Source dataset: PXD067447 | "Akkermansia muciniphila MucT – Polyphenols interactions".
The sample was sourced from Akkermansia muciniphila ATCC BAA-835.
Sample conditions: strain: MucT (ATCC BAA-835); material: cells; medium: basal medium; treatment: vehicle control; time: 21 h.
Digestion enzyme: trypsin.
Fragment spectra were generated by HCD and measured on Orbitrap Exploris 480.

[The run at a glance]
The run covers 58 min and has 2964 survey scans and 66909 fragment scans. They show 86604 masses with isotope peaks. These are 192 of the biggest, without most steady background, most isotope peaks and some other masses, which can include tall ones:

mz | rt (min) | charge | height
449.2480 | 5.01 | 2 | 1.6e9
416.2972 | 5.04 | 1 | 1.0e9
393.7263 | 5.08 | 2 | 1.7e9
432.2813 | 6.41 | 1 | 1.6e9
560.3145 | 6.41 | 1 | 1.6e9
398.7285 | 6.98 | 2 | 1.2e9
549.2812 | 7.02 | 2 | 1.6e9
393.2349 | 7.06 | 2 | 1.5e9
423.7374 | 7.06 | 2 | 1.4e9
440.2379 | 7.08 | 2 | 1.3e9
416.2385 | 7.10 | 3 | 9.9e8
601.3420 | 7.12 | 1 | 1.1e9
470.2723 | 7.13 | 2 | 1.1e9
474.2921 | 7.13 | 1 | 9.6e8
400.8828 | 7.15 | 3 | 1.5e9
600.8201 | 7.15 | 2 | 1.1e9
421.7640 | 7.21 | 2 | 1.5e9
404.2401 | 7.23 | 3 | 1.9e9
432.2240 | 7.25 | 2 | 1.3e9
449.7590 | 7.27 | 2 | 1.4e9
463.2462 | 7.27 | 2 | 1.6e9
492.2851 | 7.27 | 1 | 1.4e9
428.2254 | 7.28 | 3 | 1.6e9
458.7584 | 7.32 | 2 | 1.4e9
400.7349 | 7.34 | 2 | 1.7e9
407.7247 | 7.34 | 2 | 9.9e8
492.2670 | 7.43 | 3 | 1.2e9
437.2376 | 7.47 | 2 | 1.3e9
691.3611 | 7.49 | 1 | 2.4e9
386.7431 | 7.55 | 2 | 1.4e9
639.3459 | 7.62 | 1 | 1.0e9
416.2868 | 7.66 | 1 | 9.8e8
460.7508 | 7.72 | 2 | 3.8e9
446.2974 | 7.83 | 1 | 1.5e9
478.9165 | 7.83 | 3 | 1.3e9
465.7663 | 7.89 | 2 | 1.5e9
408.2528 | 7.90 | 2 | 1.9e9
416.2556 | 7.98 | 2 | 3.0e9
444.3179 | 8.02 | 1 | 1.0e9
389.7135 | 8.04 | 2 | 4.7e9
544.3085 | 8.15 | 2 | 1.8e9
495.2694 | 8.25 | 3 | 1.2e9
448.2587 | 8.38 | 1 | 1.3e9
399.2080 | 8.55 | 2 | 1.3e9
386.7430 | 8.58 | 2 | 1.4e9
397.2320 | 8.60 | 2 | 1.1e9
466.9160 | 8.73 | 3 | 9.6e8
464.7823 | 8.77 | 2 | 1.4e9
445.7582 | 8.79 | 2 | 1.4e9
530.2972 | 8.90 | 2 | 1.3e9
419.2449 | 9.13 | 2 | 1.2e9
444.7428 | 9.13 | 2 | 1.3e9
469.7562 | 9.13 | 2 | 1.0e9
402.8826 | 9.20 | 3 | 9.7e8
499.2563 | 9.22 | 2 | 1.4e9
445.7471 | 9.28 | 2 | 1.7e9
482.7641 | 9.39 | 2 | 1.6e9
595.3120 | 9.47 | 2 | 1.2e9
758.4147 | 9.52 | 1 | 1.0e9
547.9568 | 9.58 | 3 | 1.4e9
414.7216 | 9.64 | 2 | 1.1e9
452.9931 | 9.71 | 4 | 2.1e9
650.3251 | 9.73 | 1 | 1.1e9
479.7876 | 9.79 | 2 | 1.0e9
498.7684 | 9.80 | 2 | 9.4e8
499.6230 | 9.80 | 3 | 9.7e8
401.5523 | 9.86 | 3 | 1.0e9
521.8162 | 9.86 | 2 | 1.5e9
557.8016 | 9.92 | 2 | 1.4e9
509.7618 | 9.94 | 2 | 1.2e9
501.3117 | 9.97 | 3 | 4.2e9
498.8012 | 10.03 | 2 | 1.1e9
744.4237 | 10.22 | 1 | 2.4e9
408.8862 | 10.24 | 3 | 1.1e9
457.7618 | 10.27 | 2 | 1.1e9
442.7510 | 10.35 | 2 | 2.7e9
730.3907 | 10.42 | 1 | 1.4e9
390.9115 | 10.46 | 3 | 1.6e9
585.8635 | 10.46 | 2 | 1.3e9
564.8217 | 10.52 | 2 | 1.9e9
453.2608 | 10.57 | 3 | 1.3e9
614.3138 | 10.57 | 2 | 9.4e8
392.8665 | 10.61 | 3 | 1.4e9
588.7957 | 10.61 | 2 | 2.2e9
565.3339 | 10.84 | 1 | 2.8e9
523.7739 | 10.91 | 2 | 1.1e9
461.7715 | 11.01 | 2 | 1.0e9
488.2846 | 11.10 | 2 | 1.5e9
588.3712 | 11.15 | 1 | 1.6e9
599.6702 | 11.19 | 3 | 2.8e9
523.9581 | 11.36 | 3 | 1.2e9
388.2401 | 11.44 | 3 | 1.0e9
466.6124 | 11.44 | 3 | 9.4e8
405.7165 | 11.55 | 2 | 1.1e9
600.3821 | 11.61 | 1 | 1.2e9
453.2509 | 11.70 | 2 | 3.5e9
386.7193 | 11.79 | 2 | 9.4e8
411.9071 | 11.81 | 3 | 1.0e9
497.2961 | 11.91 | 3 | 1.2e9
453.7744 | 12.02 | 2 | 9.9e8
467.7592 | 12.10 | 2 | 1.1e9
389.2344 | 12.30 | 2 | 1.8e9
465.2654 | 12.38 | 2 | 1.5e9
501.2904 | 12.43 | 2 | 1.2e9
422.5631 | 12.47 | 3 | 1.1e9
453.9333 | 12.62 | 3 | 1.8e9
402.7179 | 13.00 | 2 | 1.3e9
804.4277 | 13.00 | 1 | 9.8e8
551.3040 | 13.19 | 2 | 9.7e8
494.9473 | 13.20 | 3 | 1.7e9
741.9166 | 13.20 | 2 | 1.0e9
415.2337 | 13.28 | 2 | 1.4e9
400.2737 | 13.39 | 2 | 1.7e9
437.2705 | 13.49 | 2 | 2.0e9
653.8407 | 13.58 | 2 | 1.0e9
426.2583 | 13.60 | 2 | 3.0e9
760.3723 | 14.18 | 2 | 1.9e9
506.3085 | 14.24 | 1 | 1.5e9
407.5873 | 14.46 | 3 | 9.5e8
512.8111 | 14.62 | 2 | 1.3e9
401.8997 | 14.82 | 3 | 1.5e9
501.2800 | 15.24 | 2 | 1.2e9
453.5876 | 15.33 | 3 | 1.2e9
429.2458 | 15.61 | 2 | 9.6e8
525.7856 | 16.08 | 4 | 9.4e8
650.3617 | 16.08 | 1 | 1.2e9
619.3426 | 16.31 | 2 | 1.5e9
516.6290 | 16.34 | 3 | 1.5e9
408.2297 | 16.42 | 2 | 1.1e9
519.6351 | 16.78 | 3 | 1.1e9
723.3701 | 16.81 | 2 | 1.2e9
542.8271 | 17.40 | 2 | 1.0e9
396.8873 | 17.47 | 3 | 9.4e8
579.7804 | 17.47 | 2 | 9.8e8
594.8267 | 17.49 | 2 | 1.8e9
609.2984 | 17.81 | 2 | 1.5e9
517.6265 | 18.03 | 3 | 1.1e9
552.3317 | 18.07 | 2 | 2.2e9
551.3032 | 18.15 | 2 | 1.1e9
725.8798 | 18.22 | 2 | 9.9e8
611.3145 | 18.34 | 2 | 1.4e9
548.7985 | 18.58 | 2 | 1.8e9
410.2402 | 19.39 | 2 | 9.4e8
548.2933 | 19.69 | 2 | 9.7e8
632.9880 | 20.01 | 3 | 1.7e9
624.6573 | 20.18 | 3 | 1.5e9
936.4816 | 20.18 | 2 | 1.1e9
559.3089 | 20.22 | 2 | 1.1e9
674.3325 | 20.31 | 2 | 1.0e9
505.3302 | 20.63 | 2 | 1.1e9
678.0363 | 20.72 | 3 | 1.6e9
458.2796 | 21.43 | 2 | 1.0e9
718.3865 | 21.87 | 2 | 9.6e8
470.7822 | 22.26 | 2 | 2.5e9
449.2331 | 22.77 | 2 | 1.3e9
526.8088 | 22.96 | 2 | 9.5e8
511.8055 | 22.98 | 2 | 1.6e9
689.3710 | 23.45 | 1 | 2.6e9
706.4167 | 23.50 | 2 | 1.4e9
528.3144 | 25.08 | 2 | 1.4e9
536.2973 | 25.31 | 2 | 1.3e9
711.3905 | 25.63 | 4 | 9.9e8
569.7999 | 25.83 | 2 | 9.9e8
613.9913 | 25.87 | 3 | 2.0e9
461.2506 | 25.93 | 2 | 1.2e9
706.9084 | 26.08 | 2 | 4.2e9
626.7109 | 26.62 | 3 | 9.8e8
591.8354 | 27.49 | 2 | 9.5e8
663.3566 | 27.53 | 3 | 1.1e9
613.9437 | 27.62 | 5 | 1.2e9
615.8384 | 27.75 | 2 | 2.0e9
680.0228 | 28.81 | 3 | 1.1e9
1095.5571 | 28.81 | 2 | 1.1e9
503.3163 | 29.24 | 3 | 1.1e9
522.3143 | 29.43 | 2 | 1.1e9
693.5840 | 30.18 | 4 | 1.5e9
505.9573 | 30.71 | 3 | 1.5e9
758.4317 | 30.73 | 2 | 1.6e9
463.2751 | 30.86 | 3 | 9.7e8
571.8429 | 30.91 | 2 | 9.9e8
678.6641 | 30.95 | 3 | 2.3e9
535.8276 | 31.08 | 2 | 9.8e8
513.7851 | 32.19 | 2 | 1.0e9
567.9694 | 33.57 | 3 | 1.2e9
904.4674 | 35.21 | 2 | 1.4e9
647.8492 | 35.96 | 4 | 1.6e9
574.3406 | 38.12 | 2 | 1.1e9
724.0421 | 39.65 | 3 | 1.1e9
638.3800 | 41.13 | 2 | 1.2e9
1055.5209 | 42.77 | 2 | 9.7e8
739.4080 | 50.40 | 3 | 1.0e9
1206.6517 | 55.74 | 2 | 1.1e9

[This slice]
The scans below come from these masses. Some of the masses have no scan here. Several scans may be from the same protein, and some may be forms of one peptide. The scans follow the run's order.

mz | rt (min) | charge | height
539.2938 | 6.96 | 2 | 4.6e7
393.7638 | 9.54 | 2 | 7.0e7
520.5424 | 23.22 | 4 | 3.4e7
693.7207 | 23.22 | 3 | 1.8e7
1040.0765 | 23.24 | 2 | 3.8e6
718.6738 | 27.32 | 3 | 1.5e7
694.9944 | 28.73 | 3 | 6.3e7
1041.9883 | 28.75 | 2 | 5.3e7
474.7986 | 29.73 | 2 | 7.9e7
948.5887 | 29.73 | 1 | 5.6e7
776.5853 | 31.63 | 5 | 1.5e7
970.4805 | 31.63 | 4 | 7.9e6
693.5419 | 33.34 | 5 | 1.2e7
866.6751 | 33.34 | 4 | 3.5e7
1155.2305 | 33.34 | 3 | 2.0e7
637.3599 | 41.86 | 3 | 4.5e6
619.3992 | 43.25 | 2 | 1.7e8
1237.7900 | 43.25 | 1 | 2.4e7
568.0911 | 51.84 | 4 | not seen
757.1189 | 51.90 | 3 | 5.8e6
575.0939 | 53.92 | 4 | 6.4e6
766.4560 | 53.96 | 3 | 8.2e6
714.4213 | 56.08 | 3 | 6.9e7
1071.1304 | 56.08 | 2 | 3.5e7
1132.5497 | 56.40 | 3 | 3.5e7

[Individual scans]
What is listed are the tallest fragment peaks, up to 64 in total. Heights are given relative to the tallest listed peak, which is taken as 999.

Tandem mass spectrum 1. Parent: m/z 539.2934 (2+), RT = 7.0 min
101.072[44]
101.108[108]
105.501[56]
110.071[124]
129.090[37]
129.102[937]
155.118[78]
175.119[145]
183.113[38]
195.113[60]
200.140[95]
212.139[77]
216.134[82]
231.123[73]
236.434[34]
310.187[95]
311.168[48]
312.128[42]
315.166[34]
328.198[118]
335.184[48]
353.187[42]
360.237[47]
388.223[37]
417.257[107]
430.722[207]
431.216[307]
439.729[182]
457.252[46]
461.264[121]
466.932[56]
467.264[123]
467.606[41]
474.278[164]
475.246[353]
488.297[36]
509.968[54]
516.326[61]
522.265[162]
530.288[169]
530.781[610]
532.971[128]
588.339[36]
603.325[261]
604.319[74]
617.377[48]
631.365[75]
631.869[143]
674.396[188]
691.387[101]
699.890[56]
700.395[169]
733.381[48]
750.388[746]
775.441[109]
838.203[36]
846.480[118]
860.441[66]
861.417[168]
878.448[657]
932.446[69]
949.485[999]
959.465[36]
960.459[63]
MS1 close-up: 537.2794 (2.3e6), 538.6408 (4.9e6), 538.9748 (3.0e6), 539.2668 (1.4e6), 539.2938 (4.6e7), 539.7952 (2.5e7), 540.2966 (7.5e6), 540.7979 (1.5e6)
Peak labels: 175.119 y1 +R, 360.237 y3 +KG, 474.278 y4 +N, 603.325 y5 +E, 750.388 y6 +F, 878.448 y7 +Q, 439.729 y7(2+), 949.485 y8 +A, 475.246 y8(2+), 200.140 b2 +KA, 328.198 b3 +Q, 860.441 y7-H2O, 861.417 y7-NH3, 430.722 y7-H2O(2+), 431.216 y7-NH3(2+), 183.113 b2-NH3, 310.187 b3-H2O, 311.168 b3-NH3, 457.252 b4-H2O, 101.108 a1, 530.288 precursor-H2O(2+), 530.781 precursor-NH3(2+), 101.072 Q immonium
Possible sequences:
* KAQFENKGR | firm, 99%

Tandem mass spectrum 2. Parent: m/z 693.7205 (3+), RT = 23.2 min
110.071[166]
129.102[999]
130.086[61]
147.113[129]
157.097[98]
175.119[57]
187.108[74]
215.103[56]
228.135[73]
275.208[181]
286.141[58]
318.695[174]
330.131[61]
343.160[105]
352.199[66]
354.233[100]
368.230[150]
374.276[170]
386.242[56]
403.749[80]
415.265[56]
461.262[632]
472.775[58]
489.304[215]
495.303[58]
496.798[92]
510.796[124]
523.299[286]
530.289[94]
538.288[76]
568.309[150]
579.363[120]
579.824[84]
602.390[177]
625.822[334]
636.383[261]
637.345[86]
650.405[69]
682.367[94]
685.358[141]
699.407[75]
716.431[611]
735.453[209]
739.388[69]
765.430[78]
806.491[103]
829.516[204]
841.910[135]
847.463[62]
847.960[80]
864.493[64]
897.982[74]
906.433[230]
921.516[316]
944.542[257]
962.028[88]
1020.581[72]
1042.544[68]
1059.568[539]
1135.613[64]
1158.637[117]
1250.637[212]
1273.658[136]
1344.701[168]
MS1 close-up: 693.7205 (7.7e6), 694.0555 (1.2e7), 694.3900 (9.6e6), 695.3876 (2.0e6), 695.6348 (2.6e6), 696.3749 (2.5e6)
Peak labels: 147.113 y1 +K, 275.208 y2 +K, 374.276 y3 +V, 489.304 y4 +D, 602.390 y5 +I, 716.431 y6 +N, 829.516 y7 +I, 415.265 y7(2+), 944.542 y8 +D, 472.775 y8(2+), 1059.568 y9 +D, 530.289 y9(2+), 1158.637 y10 +V, 579.824 y10(2+), 1273.658 y11 +D, 1344.701 y12 +A, 847.463 y15(2+) +HLV, 897.982 y16(2+) +T, 962.028 y17(2+) +K, 157.097 b2 +GV, 386.242 b4 +KT, 523.299 b5 +H, 636.383 b6 +L, 318.695 b6(2+), 735.453 b7 +V, 368.230 b7(2+), 806.491 b8 +A, 403.749 b8(2+), 921.516 b9 +D, 461.262 b9(2+), 1020.581 b10 +V, 510.796 b10(2+), 1135.613 b11 +D, 568.309 b11(2+), 1250.637 b12 +D, 625.822 b12(2+), 682.367 b13(2+) +I, 739.388 b14(2+) +N, 130.086 y1-NH3, 699.407 y6-NH3, 1042.544 y9-NH3, 129.102 a2, 495.303 a5, 187.108 internal DV-CO, 215.103 internal DV, 228.135 internal IN, 286.141 internal VAD, 330.131 internal DVD, 343.160 internal DIN, 352.199 internal THL, 110.071 H immonium, 847.960 y15(2+) M+1
Possible sequences:
* GVKTHLVADVDDINIDVKK | firm, 99%

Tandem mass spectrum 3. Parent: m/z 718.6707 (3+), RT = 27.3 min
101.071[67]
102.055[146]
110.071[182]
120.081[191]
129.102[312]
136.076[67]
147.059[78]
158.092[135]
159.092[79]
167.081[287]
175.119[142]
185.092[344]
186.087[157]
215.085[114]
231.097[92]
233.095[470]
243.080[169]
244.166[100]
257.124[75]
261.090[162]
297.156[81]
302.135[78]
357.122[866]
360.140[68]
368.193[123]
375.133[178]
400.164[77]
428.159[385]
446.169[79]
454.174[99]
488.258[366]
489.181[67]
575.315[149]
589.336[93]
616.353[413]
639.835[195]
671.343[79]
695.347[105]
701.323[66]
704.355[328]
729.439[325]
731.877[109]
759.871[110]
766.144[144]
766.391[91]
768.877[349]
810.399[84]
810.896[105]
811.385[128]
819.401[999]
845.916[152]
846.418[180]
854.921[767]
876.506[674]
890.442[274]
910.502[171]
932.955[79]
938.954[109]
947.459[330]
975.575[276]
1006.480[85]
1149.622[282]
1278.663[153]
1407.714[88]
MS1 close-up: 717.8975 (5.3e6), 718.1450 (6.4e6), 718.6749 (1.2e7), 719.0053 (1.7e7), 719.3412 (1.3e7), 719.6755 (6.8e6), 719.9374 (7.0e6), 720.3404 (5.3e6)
Peak labels: 175.119 y1 +R, 488.258 y4 +NQA, 616.353 y5 +K, 729.439 y6 +L, 876.506 y7 +F, 975.575 y8 +V, 1149.622 y9 +C[+71.0371], 575.315 y9(2+), 1278.663 y10 +E, 639.835 y10(2+), 1407.714 y11 +E, 704.355 y11(2+), 768.877 y12(2+) +E, 819.401 y13(2+) +T, 854.921 y14(2+) +A, 890.442 y15(2+) +A, 947.459 y16(2+) +N, 261.090 b2 +EM, 375.133 b3 +N, 446.169 b4 +A, 158.092 y1-NH3, 695.347 y11-H2O(2+), 759.871 y12-H2O(2+), 810.399 y13-H2O(2+), 810.896 y13-NH3(2+), 845.916 y14-H2O(2+), 938.954 y16-NH3(2+), 243.080 b2-H2O, 357.122 b3-H2O, 428.159 b4-H2O, 102.055 a1, 233.095 a2, 186.087 internal NA, 231.097 internal TE, 257.124 internal NAA, 302.135 internal ATE, 360.140 internal TEE, 489.181 internal TEEE, 101.071 Q immonium, 120.081 F immonium, 846.418 y14-H2O(2+) M+1
Possible sequences:
* EMNAATEEEC[+71.0371]VFLKNQAR | good, 90%

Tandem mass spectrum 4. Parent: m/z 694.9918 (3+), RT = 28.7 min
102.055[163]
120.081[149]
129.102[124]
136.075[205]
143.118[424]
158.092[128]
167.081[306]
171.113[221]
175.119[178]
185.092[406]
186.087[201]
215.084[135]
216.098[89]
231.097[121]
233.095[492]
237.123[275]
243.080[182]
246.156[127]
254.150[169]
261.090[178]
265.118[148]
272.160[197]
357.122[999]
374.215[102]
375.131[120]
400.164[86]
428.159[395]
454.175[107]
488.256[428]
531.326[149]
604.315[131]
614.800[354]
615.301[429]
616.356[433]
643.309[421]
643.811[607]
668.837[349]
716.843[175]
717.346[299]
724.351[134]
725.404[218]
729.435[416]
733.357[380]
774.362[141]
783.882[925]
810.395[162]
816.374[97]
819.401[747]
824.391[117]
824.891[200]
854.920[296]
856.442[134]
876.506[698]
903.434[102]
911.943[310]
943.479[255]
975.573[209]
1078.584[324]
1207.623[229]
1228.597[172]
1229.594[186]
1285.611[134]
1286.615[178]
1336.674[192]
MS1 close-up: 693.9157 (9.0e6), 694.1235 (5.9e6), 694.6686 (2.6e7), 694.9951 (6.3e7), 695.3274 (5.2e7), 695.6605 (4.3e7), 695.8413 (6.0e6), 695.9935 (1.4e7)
Compared with scan 3, this peptide measures about 71.04 Da lighter. The peaks in common include scan 3's b2, b3, y1, y4, y5, y6, y7 and y8. Shifted by that mass, divided by the ion's charge: that scan's y9 to 1078.584, y10 to 1207.623, y10(2+) to 604.315, y11 to 1336.674, y11(2+) to 668.837.
Peak labels: 175.119 y1 +R, 246.156 y2 +A, 374.215 y3 +Q, 488.256 y4 +N, 616.356 y5 +K, 729.435 y6 +L, 876.506 y7 +F, 975.573 y8 +V, 1078.584 y9 +C, 1207.623 y10 +E, 604.315 y10(2+), 1336.674 y11 +E, 668.837 y11(2+), 733.357 y12(2+) +E, 783.882 y13(2+) +T, 819.401 y14(2+) +A, 854.920 y15(2+) +A, 911.943 y16(2+) +N, 261.090 b2 +EM, 375.131 b3 +N, 158.092 y1-NH3, 724.351 y12-H2O(2+), 810.395 y14-H2O(2+), 903.434 y16-NH3(2+), 243.080 b2-H2O, 357.122 b3-H2O, 428.159 b4-H2O, 102.055 a1, 233.095 a2, 186.087 internal NA, 231.097 internal TE, 120.081 F immonium
Possible sequences:
* EMNAATEEECVFLKNQAR | firm, 99%
Likely co-fragmented peptide: GITYTNFGPGMSMGHSVVAR, charge 3, m/z 694.67; its peaks: 171.113 b2, 272.160 b3, 531.326 y5, 725.404 y7, 856.442 y8, 943.479 y9, 1228.597 y12, 1285.611 y13

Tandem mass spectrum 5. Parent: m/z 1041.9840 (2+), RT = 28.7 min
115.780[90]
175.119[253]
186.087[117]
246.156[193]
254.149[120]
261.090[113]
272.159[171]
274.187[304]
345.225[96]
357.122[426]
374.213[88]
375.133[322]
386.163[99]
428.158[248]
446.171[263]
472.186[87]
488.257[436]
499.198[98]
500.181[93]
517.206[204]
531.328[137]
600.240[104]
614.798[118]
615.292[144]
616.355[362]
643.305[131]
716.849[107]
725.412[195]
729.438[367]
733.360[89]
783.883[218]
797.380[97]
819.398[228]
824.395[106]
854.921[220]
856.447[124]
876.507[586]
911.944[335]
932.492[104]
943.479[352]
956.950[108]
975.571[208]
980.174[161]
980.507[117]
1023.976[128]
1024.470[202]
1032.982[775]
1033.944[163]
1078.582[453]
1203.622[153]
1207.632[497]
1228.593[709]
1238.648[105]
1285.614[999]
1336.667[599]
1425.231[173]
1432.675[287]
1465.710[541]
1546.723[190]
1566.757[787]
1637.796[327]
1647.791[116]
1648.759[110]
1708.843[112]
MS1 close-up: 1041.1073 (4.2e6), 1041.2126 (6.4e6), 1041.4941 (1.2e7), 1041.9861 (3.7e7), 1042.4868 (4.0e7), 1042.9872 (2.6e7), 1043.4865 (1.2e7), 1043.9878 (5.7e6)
The same neutral mass as scan 4, at another charge and at about the same time. Recurring here: that scan's y9, y10, y11, y12(2+), y13(2+), y14(2+), y15(2+) and y16(2+).
Peak labels: 175.119 y1 +R, 246.156 y2 +A, 374.213 y3 +Q, 488.257 y4 +N, 616.355 y5 +K, 729.438 y6 +L, 876.507 y7 +F, 975.571 y8 +V, 1078.582 y9 +C, 1207.632 y10 +E, 1336.667 y11 +E, 1465.710 y12 +E, 733.360 y12(2+), 1566.757 y13 +T, 783.883 y13(2+), 1637.796 y14 +A, 819.398 y14(2+), 1708.843 y15 +A, 854.921 y15(2+), 911.944 y16(2+) +N, 261.090 b2 +EM, 375.133 b3 +N, 446.171 b4 +A, 517.206 b5 +A, 357.122 b3-H2O, 428.158 b4-H2O, 499.198 b5-H2O, 500.181 b5-NH3, 600.240 b6-H2O, 1032.982 precursor-H2O(2+), 186.087 internal NA
Possible sequences:
* EMNAATEEECVFLKNQAR | firm, 99%
Likely co-fragmented peptide: GITYTNFGPGMSMGHSVVAR, charge 2, m/z 1041.50; its peaks: 272.159 b3, 345.225 y3, 531.328 y5, 797.380 b7, 856.447 y8, 943.479 y9, 1228.593 y12, 1285.614 y13, 1432.675 y14, 1546.723 y15

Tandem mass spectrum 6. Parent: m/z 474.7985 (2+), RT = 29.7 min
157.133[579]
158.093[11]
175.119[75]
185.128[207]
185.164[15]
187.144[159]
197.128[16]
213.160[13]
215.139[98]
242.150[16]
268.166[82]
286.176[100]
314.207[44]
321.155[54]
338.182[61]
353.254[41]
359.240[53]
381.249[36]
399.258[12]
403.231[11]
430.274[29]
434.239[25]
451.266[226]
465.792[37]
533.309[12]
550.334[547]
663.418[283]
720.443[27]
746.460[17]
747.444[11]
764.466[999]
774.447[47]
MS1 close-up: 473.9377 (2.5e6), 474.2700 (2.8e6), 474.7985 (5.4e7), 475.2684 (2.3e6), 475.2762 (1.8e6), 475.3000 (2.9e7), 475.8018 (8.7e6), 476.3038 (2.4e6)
Peak labels: 175.119 y1 +R, 338.182 y2 +Y, 451.266 y3 +I, 550.334 y4 +V, 663.418 y5 +L, 764.466 y6 +T, 185.128 b2 +AI, 286.176 b3 +T, 399.258 b4 +L, 158.093 y1-NH3, 321.155 y2-NH3, 434.239 y3-NH3, 533.309 y4-NH3, 746.460 y6-H2O, 747.444 y6-NH3, 430.274 y7-H2O(2+), 268.166 b3-H2O, 381.249 b4-H2O, 157.133 a2, 465.792 precursor-H2O(2+), 185.164 internal LV-CO, 187.144 internal IT-CO, 197.128 internal IT-H2O, 213.160 internal LV, 215.139 internal IT, 314.207 internal TLV
Possible sequences:
* AITLVIYR | firm, 99%

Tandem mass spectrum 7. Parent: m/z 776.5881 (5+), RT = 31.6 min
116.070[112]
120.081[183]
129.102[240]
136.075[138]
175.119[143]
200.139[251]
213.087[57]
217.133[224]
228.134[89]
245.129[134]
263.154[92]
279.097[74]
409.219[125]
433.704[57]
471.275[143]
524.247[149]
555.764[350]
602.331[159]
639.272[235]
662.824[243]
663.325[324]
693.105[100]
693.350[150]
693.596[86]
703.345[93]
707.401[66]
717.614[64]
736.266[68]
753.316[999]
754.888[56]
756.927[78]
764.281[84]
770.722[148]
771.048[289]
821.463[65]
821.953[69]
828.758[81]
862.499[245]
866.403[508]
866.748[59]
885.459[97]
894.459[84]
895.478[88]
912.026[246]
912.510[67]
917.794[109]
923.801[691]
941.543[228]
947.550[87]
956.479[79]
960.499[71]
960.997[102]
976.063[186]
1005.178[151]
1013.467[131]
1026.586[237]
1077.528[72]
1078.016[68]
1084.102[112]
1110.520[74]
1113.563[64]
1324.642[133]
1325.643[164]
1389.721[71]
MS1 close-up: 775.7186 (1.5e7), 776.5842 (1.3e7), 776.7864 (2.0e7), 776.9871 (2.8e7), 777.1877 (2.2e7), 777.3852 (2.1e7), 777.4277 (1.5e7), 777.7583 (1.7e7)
Peak labels: 175.119 y1 +R, 409.219 y3 +YA, 524.247 y4 +D, 639.272 y5 +D, 753.316 y6 +N, 866.403 y7 +I, 433.704 y7(2+), 1013.467 y8 +F, 1110.520 y9 +P, 555.764 y9(2+), 703.345 b7, 602.331 b11(2+), 707.401 b13(2+) +PI, 756.927 b14(2+) +V, 821.463 b15(2+) +E, 828.758 b22(3+), 885.459 b24(3+) +LG, 923.801 b25(3+) +D, 1005.178 b27(3+) +PF, 200.139 internal IN-CO, 213.087 internal DP, 217.133 internal PF-CO, 228.134 internal IN, 245.129 internal PF, 279.097 internal DY, 120.081 F immonium, 136.075 Y immonium
Possible sequences:
* MGVKEGTPFKKPIVEFSYKDDSLGDPFINDDYAR | good, 90%

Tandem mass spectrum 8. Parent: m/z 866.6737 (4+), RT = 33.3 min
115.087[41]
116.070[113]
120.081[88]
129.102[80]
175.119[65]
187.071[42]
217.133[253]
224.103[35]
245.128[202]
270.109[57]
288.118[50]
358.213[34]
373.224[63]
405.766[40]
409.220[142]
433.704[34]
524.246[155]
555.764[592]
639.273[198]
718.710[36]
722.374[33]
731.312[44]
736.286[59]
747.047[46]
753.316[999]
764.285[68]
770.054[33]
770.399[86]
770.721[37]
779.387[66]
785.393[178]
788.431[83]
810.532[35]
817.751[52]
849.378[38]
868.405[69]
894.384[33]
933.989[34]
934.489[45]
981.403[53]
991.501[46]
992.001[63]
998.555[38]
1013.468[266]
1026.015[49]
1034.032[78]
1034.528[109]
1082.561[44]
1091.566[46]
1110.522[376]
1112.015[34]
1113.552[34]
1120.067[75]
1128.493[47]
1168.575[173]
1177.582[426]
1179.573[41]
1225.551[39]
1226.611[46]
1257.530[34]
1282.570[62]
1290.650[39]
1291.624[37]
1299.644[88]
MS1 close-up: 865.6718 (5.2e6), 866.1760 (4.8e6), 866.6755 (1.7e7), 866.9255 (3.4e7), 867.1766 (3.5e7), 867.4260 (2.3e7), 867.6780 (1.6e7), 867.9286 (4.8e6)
Compared with scan 7, the neutral mass is about 415.24 Da lighter. The peaks in common include that scan's y3, y4, y5, y6, y7(2+), y8, y9 and y9(2+). Moved by the same mass, divided by the ion's charge: scan 7's b24(3+) to 747.047 (b20(3+) here), b25(3+) to 785.393 (b21(3+) here).
Peak labels: 175.119 y1 +R, 409.220 y3 +YA, 524.246 y4 +D, 639.273 y5 +D, 753.316 y6 +N, 433.704 y7(2+) +I, 1013.468 y8 +F, 1110.522 y9 +P, 555.764 y9(2+), 1225.551 y10 +D, 1282.570 y11 +G, 187.071 b2 +EG, 288.118 b3 +T, 788.431 b7, 933.989 b16(2+), 991.501 b17(2+) +D, 1091.566 b19(2+) +SL, 1120.067 b20(2+) +G, 747.047 b20(3+), 1177.582 b21(2+) +D, 785.393 b21(3+), 1299.644 b23(2+) +PF, 736.286 y6-NH3, 849.378 y7-NH3, 270.109 b3-H2O, 722.374 b13-NH3(2+), 1026.015 b18-H2O(2+), 1082.561 b19-H2O(2+), 1168.575 b21-H2O(2+), 217.133 internal PF-CO, 245.128 internal PF, 358.213 internal PFI, 373.224 internal PFK, 120.081 F immonium, 934.489 b16(2+) M+1, 992.001 b17(2+) M+1
Possible sequences:
* EGTPFKKPIVEFSYKDDSLGDPFINDDYAR | firm, 99%

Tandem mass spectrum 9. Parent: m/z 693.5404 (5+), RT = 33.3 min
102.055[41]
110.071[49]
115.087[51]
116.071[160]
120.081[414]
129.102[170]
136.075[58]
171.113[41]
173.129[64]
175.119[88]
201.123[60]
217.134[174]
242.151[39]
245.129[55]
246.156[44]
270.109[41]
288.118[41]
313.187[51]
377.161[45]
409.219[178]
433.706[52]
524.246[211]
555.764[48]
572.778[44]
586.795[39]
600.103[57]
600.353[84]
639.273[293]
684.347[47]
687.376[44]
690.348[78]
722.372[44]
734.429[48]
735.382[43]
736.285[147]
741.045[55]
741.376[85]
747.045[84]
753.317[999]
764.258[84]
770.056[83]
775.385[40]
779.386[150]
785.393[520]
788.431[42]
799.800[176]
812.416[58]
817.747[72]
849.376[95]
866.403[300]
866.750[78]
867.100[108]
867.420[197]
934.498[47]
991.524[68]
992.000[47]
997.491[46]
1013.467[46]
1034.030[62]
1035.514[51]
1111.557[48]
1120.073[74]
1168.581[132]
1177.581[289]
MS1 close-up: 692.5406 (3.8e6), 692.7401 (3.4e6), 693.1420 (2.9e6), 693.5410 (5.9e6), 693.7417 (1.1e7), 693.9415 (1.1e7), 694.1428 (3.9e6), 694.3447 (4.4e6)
Same neutral mass as scan 8, at another charge and at about the same time. Shared peaks include that scan's y1, y3, y4, y5, y6, y7(2+), y8 and y9(2+).
Peak labels: 175.119 y1 +R, 246.156 y2 +A, 409.219 y3 +Y, 524.246 y4 +D, 639.273 y5 +D, 753.317 y6 +N, 377.161 y6(2+), 866.403 y7 +I, 433.706 y7(2+), 1013.467 y8 +F, 555.764 y9(2+) +P, 288.118 b3 +EGT, 788.431 b7, 687.376 b12(2+), 812.416 b14(2+) +SY, 690.348 b18(3+), 1120.073 b20(2+) +LG, 747.045 b20(3+), 1177.581 b21(2+) +D, 785.393 b21(3+), 817.747 b22(3+) +P, 736.285 y6-NH3, 849.376 y7-NH3, 270.109 b3-H2O, 722.372 b13-NH3(2+), 1111.557 b20-NH3(2+), 1168.581 b21-H2O(2+), 102.055 a1, 171.113 internal LG, 173.129 internal SL-CO, 201.123 internal SL, 217.134 internal PF-CO, 245.129 internal PF, 120.081 F immonium, 136.075 Y immonium
Possible sequences:
* EGTPFKKPIVEFSYKDDSLGDPFINDDYAR | firm, 99%

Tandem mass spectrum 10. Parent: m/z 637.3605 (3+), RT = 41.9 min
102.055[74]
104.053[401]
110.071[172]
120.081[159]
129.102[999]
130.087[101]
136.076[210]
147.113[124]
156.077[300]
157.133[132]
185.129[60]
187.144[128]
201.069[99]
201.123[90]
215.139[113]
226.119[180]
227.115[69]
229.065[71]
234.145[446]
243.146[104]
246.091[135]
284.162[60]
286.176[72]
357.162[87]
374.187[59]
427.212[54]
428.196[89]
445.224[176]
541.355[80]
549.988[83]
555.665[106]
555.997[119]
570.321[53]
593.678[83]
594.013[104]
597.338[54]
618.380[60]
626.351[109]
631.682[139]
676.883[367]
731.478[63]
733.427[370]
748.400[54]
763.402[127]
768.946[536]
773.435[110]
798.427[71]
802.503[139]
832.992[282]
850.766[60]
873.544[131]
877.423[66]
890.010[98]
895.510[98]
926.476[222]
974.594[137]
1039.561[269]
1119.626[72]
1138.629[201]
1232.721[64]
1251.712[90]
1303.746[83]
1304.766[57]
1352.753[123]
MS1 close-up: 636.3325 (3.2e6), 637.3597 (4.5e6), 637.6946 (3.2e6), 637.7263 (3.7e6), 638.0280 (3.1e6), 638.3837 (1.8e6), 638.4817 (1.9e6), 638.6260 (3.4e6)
Peak labels: 147.113 y1 +K, 234.145 y2 +S, 926.476 y7, 1039.561 y8 +I, 1138.629 y9 +V, 1251.712 y10 +L, 1352.753 y11 +T, 676.883 y11(2+), 733.427 y12(2+) +I, 768.946 y13(2+) +A, 832.992 y14(2+) +K, 555.665 y14(3+), 890.010 y15(2+) +N, 593.678 y15(3+), 246.091 b2 +MN, 374.187 b3 +K, 445.224 b4 +A, 1303.746 b11, 129.102 y1-H2O, 130.087 y1-NH3, 229.065 b2-NH3, 357.162 b3-NH3, 427.212 b4-H2O, 428.196 b4-NH3, 631.682 precursor-NH3(3+), 157.133 internal AI-CO, 185.129 internal AI, 187.144 internal IT-CO, 215.139 internal IT, 243.146 internal NK, 286.176 internal AIT, 102.055 E immonium, 104.053 M immonium, 136.076 Y immonium, 555.997 y14(3+) M+1, 594.013 y15(3+) M+1
Possible sequences:
* MNKAITLVIYRMLESK | firm, 99%

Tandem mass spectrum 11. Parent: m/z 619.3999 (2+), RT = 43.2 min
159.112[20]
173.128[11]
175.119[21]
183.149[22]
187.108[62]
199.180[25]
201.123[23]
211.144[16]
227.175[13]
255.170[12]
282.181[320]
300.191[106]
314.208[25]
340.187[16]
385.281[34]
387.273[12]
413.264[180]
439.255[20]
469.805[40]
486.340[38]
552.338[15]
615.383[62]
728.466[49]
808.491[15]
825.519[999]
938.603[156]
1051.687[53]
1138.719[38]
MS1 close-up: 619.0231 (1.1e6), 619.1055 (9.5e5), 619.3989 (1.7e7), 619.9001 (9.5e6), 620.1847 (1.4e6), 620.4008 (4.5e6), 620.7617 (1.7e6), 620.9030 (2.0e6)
Peak labels: 175.119 y1 +R, 387.273 y3 +IV, 486.340 y4 +V, 615.383 y5 +E, 728.466 y6 +L, 825.519 y7 +P, 413.264 y7(2+), 938.603 y8 +L, 469.805 y8(2+), 1051.687 y9 +I, 1138.719 y10 +S, 187.108 b2 +VS, 300.191 b3 +I, 808.491 y7-NH3, 282.181 b3-H2O, 159.112 a2, 173.128 internal SI-CO, 183.149 internal LP-CO, 199.180 internal IL-CO, 201.123 internal SI, 211.144 internal LP, 227.175 internal IL, 314.208 internal SIL, 340.187 internal PLE, 439.255 internal PLEV, 552.338 internal PLEVI
Possible sequences:
* VSILPLEVIVR | firm, 99%

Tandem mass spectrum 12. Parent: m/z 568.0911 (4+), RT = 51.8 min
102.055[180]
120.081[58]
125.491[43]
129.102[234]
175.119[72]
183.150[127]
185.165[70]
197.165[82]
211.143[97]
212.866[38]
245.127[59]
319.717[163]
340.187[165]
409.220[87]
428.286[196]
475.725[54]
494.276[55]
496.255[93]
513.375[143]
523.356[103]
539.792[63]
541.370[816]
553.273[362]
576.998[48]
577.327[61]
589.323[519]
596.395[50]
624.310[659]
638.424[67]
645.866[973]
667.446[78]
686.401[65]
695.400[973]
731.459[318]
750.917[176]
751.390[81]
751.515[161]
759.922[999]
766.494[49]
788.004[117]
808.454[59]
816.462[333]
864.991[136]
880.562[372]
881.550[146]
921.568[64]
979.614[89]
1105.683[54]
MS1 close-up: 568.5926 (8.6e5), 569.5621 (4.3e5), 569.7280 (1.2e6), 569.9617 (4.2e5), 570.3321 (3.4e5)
Peak labels: 175.119 y1 +R, 409.220 y3 +FS, 496.255 y4 +S, 553.273 y5 +G, 624.310 y6 +A, 539.792 y10(2+), 589.323 y11(2+) +V, 645.866 y12(2+) +I, 695.400 y13(2+) +V, 759.922 y14(2+) +E, 816.462 y15(2+) +L, 864.991 y16(2+) +P, 576.998 y16(3+), 428.286 b4, 541.370 b5 +L, 638.424 b6 +P, 319.717 b6(2+), 751.515 b7 +L, 979.614 b9 +EV, 596.395 b11(2+) +IV, 731.459 b13(2+) +RN, 788.004 b14(2+) +I, 245.127 y2-NH3, 686.401 y13-H2O(2+), 750.917 y14-H2O(2+), 211.143 b2-NH3, 523.356 b5-H2O, 513.375 a5, 340.187 internal PLE, 102.055 E immonium, 120.081 F immonium
Possible sequences:
* KVSILPLEVIVRNIAAGSFSR | firm, 99%

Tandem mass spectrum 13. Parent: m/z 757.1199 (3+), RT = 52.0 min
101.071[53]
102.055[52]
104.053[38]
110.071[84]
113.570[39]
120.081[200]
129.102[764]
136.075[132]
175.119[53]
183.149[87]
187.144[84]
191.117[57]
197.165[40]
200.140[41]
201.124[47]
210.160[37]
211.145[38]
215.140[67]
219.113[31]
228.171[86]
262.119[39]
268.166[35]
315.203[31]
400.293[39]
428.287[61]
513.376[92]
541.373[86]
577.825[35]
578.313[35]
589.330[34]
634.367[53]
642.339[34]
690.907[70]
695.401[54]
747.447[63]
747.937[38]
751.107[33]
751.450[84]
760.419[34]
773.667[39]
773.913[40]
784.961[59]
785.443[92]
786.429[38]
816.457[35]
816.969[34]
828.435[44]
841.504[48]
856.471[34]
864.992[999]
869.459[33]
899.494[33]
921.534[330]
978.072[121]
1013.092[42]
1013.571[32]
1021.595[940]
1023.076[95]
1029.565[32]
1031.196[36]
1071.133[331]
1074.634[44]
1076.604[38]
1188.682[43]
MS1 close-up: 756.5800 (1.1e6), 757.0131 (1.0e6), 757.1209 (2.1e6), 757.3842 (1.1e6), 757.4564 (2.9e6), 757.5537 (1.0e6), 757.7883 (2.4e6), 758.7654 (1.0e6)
The same neutral mass as scan 12, at another charge and at about the same time. Shared peaks include scan 12's b4, b5, y1, y11(2+), y13(2+), y15(2+) and y16(2+).
Peak labels: 175.119 y1 +R, 589.330 y11(2+), 695.401 y13(2+) +VI, 816.457 y15(2+) +LE, 864.992 y16(2+) +P, 921.534 y17(2+) +L, 978.072 y18(2+) +I, 1021.595 y19(2+) +S, 1071.133 y20(2+) +V, 228.171 b2 +KV, 315.203 b3 +S, 428.287 b4 +I, 541.373 b5 +L, 856.471 y16-NH3(2+), 1013.092 y19-NH3(2+), 210.160 b2-H2O, 211.145 b2-NH3, 400.293 a4, 513.376 a5, 751.107 precursor-H2O(3+), 751.450 precursor-NH3(3+), 201.124 internal SI, 102.055 E immonium, 120.081 F immonium
Possible sequences:
* KVSILPLEVIVRNIAAGSFSR | good, 90%

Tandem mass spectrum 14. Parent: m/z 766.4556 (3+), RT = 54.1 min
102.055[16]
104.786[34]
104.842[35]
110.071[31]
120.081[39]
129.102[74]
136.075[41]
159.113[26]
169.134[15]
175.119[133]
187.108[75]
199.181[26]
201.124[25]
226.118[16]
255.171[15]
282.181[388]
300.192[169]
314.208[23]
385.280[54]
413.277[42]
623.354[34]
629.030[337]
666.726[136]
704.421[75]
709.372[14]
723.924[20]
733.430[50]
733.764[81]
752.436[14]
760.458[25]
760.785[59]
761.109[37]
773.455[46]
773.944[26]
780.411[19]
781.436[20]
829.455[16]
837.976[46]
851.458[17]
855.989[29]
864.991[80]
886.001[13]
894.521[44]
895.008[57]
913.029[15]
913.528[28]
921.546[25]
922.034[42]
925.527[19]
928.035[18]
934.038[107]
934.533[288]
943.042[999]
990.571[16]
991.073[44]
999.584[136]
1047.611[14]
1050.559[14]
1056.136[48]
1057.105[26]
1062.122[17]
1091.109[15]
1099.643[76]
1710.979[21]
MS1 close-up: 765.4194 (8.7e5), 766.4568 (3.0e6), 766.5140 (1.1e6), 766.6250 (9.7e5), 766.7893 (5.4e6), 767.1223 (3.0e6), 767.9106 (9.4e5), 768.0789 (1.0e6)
Relative to scan 11, the neutral mass is about 1059.56 Da heavier. Shared peaks include that scan's b2, b3 and y1. Moved by the same mass, divided by the ion's charge: scan 11's y7(2+) to 943.042 (y17(2+) here), y8(2+) to 999.584 (y18(2+) here).
Peak labels: 175.119 y1 +R, 709.372 y6, 780.411 y7 +A, 851.458 y8 +A, 723.924 y13(2+), 773.455 y14(2+) +V, 837.976 y15(2+) +E, 894.521 y16(2+) +L, 943.042 y17(2+) +P, 999.584 y18(2+) +L, 666.726 y18(3+), 1056.136 y19(2+) +I, 704.421 y19(3+), 1099.643 y20(2+) +S, 733.430 y20(3+), 187.108 b2 +VS, 300.192 b3 +I, 413.277 b4 +L, 1062.122 b20(2+), 829.455 y15-NH3(2+), 886.001 y16-NH3(2+), 934.038 y17-H2O(2+), 934.533 y17-NH3(2+), 990.571 y18-H2O(2+), 991.073 y18-NH3(2+), 1047.611 y19-NH3(2+), 282.181 b3-H2O, 159.113 a2, 385.280 a4, 760.458 precursor-H2O(3+), 760.785 precursor-NH3(3+), 201.124 internal SI, 314.208 internal SIL, 102.055 E immonium, 120.081 F immonium, 733.764 y20(3+) M+1
Possible sequences:
* VSILPLEVIVRNIAAGSFSRR | firm, 99%

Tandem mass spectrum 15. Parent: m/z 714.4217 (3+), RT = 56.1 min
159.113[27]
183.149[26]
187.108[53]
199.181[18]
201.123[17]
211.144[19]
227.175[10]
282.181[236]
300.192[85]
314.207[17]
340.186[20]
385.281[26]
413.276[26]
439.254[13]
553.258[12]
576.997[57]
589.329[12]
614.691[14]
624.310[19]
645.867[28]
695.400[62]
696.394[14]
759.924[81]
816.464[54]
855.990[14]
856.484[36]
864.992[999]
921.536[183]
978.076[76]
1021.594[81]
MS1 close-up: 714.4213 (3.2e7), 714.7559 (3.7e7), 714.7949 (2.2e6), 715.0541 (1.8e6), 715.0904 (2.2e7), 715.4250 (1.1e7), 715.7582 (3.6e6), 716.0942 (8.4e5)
Compared with scan 12, the neutral mass is about 128.09 Da lighter. Shared peaks include that scan's y6, y11(2+), y12(2+), y13(2+), y14(2+), y15(2+) and y16(2+). Shifted by that mass: scan 12's b4 to 300.192 (b3 here), b5 to 413.276 (b4 here).
Peak labels: 624.310 y6, 589.329 y11(2+), 645.867 y12(2+) +I, 695.400 y13(2+) +V, 759.924 y14(2+) +E, 816.464 y15(2+) +L, 864.992 y16(2+) +P, 921.536 y17(2+) +L, 614.691 y17(3+), 978.076 y18(2+) +I, 1021.594 y19(2+) +S, 187.108 b2 +VS, 300.192 b3 +I, 413.276 b4 +L, 855.990 y16-H2O(2+), 856.484 y16-NH3(2+), 282.181 b3-H2O, 159.113 a2, 385.281 a4, 183.149 internal LP-CO, 199.181 internal IL-CO, 201.123 internal SI, 211.144 internal LP, 227.175 internal IL, 314.207 internal SIL, 340.186 internal PLE, 439.254 internal PLEV
Possible sequences:
* VSILPLEVIVRNIAAGSFSR | firm, 99%

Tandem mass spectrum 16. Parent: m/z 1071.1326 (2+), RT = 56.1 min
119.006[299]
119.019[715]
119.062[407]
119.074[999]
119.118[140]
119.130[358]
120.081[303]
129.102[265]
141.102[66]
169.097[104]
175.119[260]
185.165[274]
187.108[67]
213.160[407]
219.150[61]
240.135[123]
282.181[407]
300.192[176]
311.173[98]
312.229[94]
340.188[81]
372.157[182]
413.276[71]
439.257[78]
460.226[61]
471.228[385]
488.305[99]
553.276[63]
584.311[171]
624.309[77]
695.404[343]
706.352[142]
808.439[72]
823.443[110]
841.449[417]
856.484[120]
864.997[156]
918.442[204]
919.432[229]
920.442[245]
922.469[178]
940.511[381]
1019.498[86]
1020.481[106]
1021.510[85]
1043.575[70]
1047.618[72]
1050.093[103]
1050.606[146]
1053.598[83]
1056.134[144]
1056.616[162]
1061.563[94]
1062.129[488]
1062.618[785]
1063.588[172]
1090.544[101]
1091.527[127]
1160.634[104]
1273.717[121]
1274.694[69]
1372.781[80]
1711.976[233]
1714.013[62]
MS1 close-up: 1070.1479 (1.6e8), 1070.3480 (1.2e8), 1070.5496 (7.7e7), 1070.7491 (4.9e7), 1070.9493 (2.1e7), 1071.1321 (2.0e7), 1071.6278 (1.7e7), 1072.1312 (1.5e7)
Same neutral mass as scan 15, in a different charge state and at about the same time. Recurring here: that scan's b2, b3, b4, y6, y13(2+) and y16(2+).
Peak labels: 175.119 y1 +R, 553.276 y5, 624.309 y6 +A, 808.439 y8 +IA, 922.469 y9 +N, 695.404 y13(2+), 864.997 y16(2+) +PLE, 187.108 b2 +VS, 300.192 b3 +I, 413.276 b4 +L, 1061.563 y10-NH3, 1160.634 y11-NH3, 1273.717 y12-NH3, 1372.781 y13-NH3, 1711.976 y16-NH3, 856.484 y16-NH3(2+), 169.097 b2-H2O, 282.181 b3-H2O, 1062.129 precursor-H2O(2+), 1062.618 precursor-NH3(2+), 312.229 internal VIV, 340.188 internal PLE, 439.257 internal PLEV, 120.081 F immonium
Possible sequences:
* VSILPLEVIVRNIAAGSFSR | good, 90%

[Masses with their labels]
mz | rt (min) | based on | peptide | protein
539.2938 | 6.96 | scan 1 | KAQFENKGR | purC
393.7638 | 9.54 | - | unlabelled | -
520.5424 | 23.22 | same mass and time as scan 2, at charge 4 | GVKTHLVADVDDINIDVKK | purC
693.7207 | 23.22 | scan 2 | GVKTHLVADVDDINIDVKK | purC
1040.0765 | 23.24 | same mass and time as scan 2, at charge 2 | GVKTHLVADVDDINIDVKK | purC
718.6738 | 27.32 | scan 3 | EMNAATEEEC[+71.0371]VFLKNQAR | purC
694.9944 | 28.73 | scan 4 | EMNAATEEECVFLKNQAR | purC
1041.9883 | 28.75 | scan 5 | EMNAATEEECVFLKNQAR | purC
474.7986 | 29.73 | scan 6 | AITLVIYR | purC
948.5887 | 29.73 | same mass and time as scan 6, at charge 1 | AITLVIYR | purC
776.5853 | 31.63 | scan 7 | MGVKEGTPFKKPIVEFSYKDDSLGDPFINDDYAR | purC
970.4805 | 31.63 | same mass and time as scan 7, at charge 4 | MGVKEGTPFKKPIVEFSYKDDSLGDPFINDDYAR | purC
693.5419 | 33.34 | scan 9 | EGTPFKKPIVEFSYKDDSLGDPFINDDYAR | purC
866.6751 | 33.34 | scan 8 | EGTPFKKPIVEFSYKDDSLGDPFINDDYAR | purC
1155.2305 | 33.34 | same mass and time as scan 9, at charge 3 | EGTPFKKPIVEFSYKDDSLGDPFINDDYAR | purC
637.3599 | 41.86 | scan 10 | MNKAITLVIYRMLESK | purC
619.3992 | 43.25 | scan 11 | VSILPLEVIVR | purC
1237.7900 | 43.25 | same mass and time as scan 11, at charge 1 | VSILPLEVIVR | purC
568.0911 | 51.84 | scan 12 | KVSILPLEVIVRNIAAGSFSR | purC
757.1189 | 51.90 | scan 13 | KVSILPLEVIVRNIAAGSFSR | purC
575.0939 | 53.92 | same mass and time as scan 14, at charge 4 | VSILPLEVIVRNIAAGSFSRR | purC
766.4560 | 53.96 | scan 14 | VSILPLEVIVRNIAAGSFSRR | purC
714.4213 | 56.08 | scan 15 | VSILPLEVIVRNIAAGSFSR | purC
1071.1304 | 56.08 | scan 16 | VSILPLEVIVRNIAAGSFSR | purC
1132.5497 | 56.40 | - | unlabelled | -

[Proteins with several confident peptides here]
- Scans 1, 2, 3, 4, 5, 6, 7, 8, 9, 10, 11, 12, 13, 14, 15 and 16: 11 peptides of Phosphoribosylaminoimidazole-succinocarboxamide synthase (purC, B2UP00). These scans cover residues 37-153 of its 236 residues.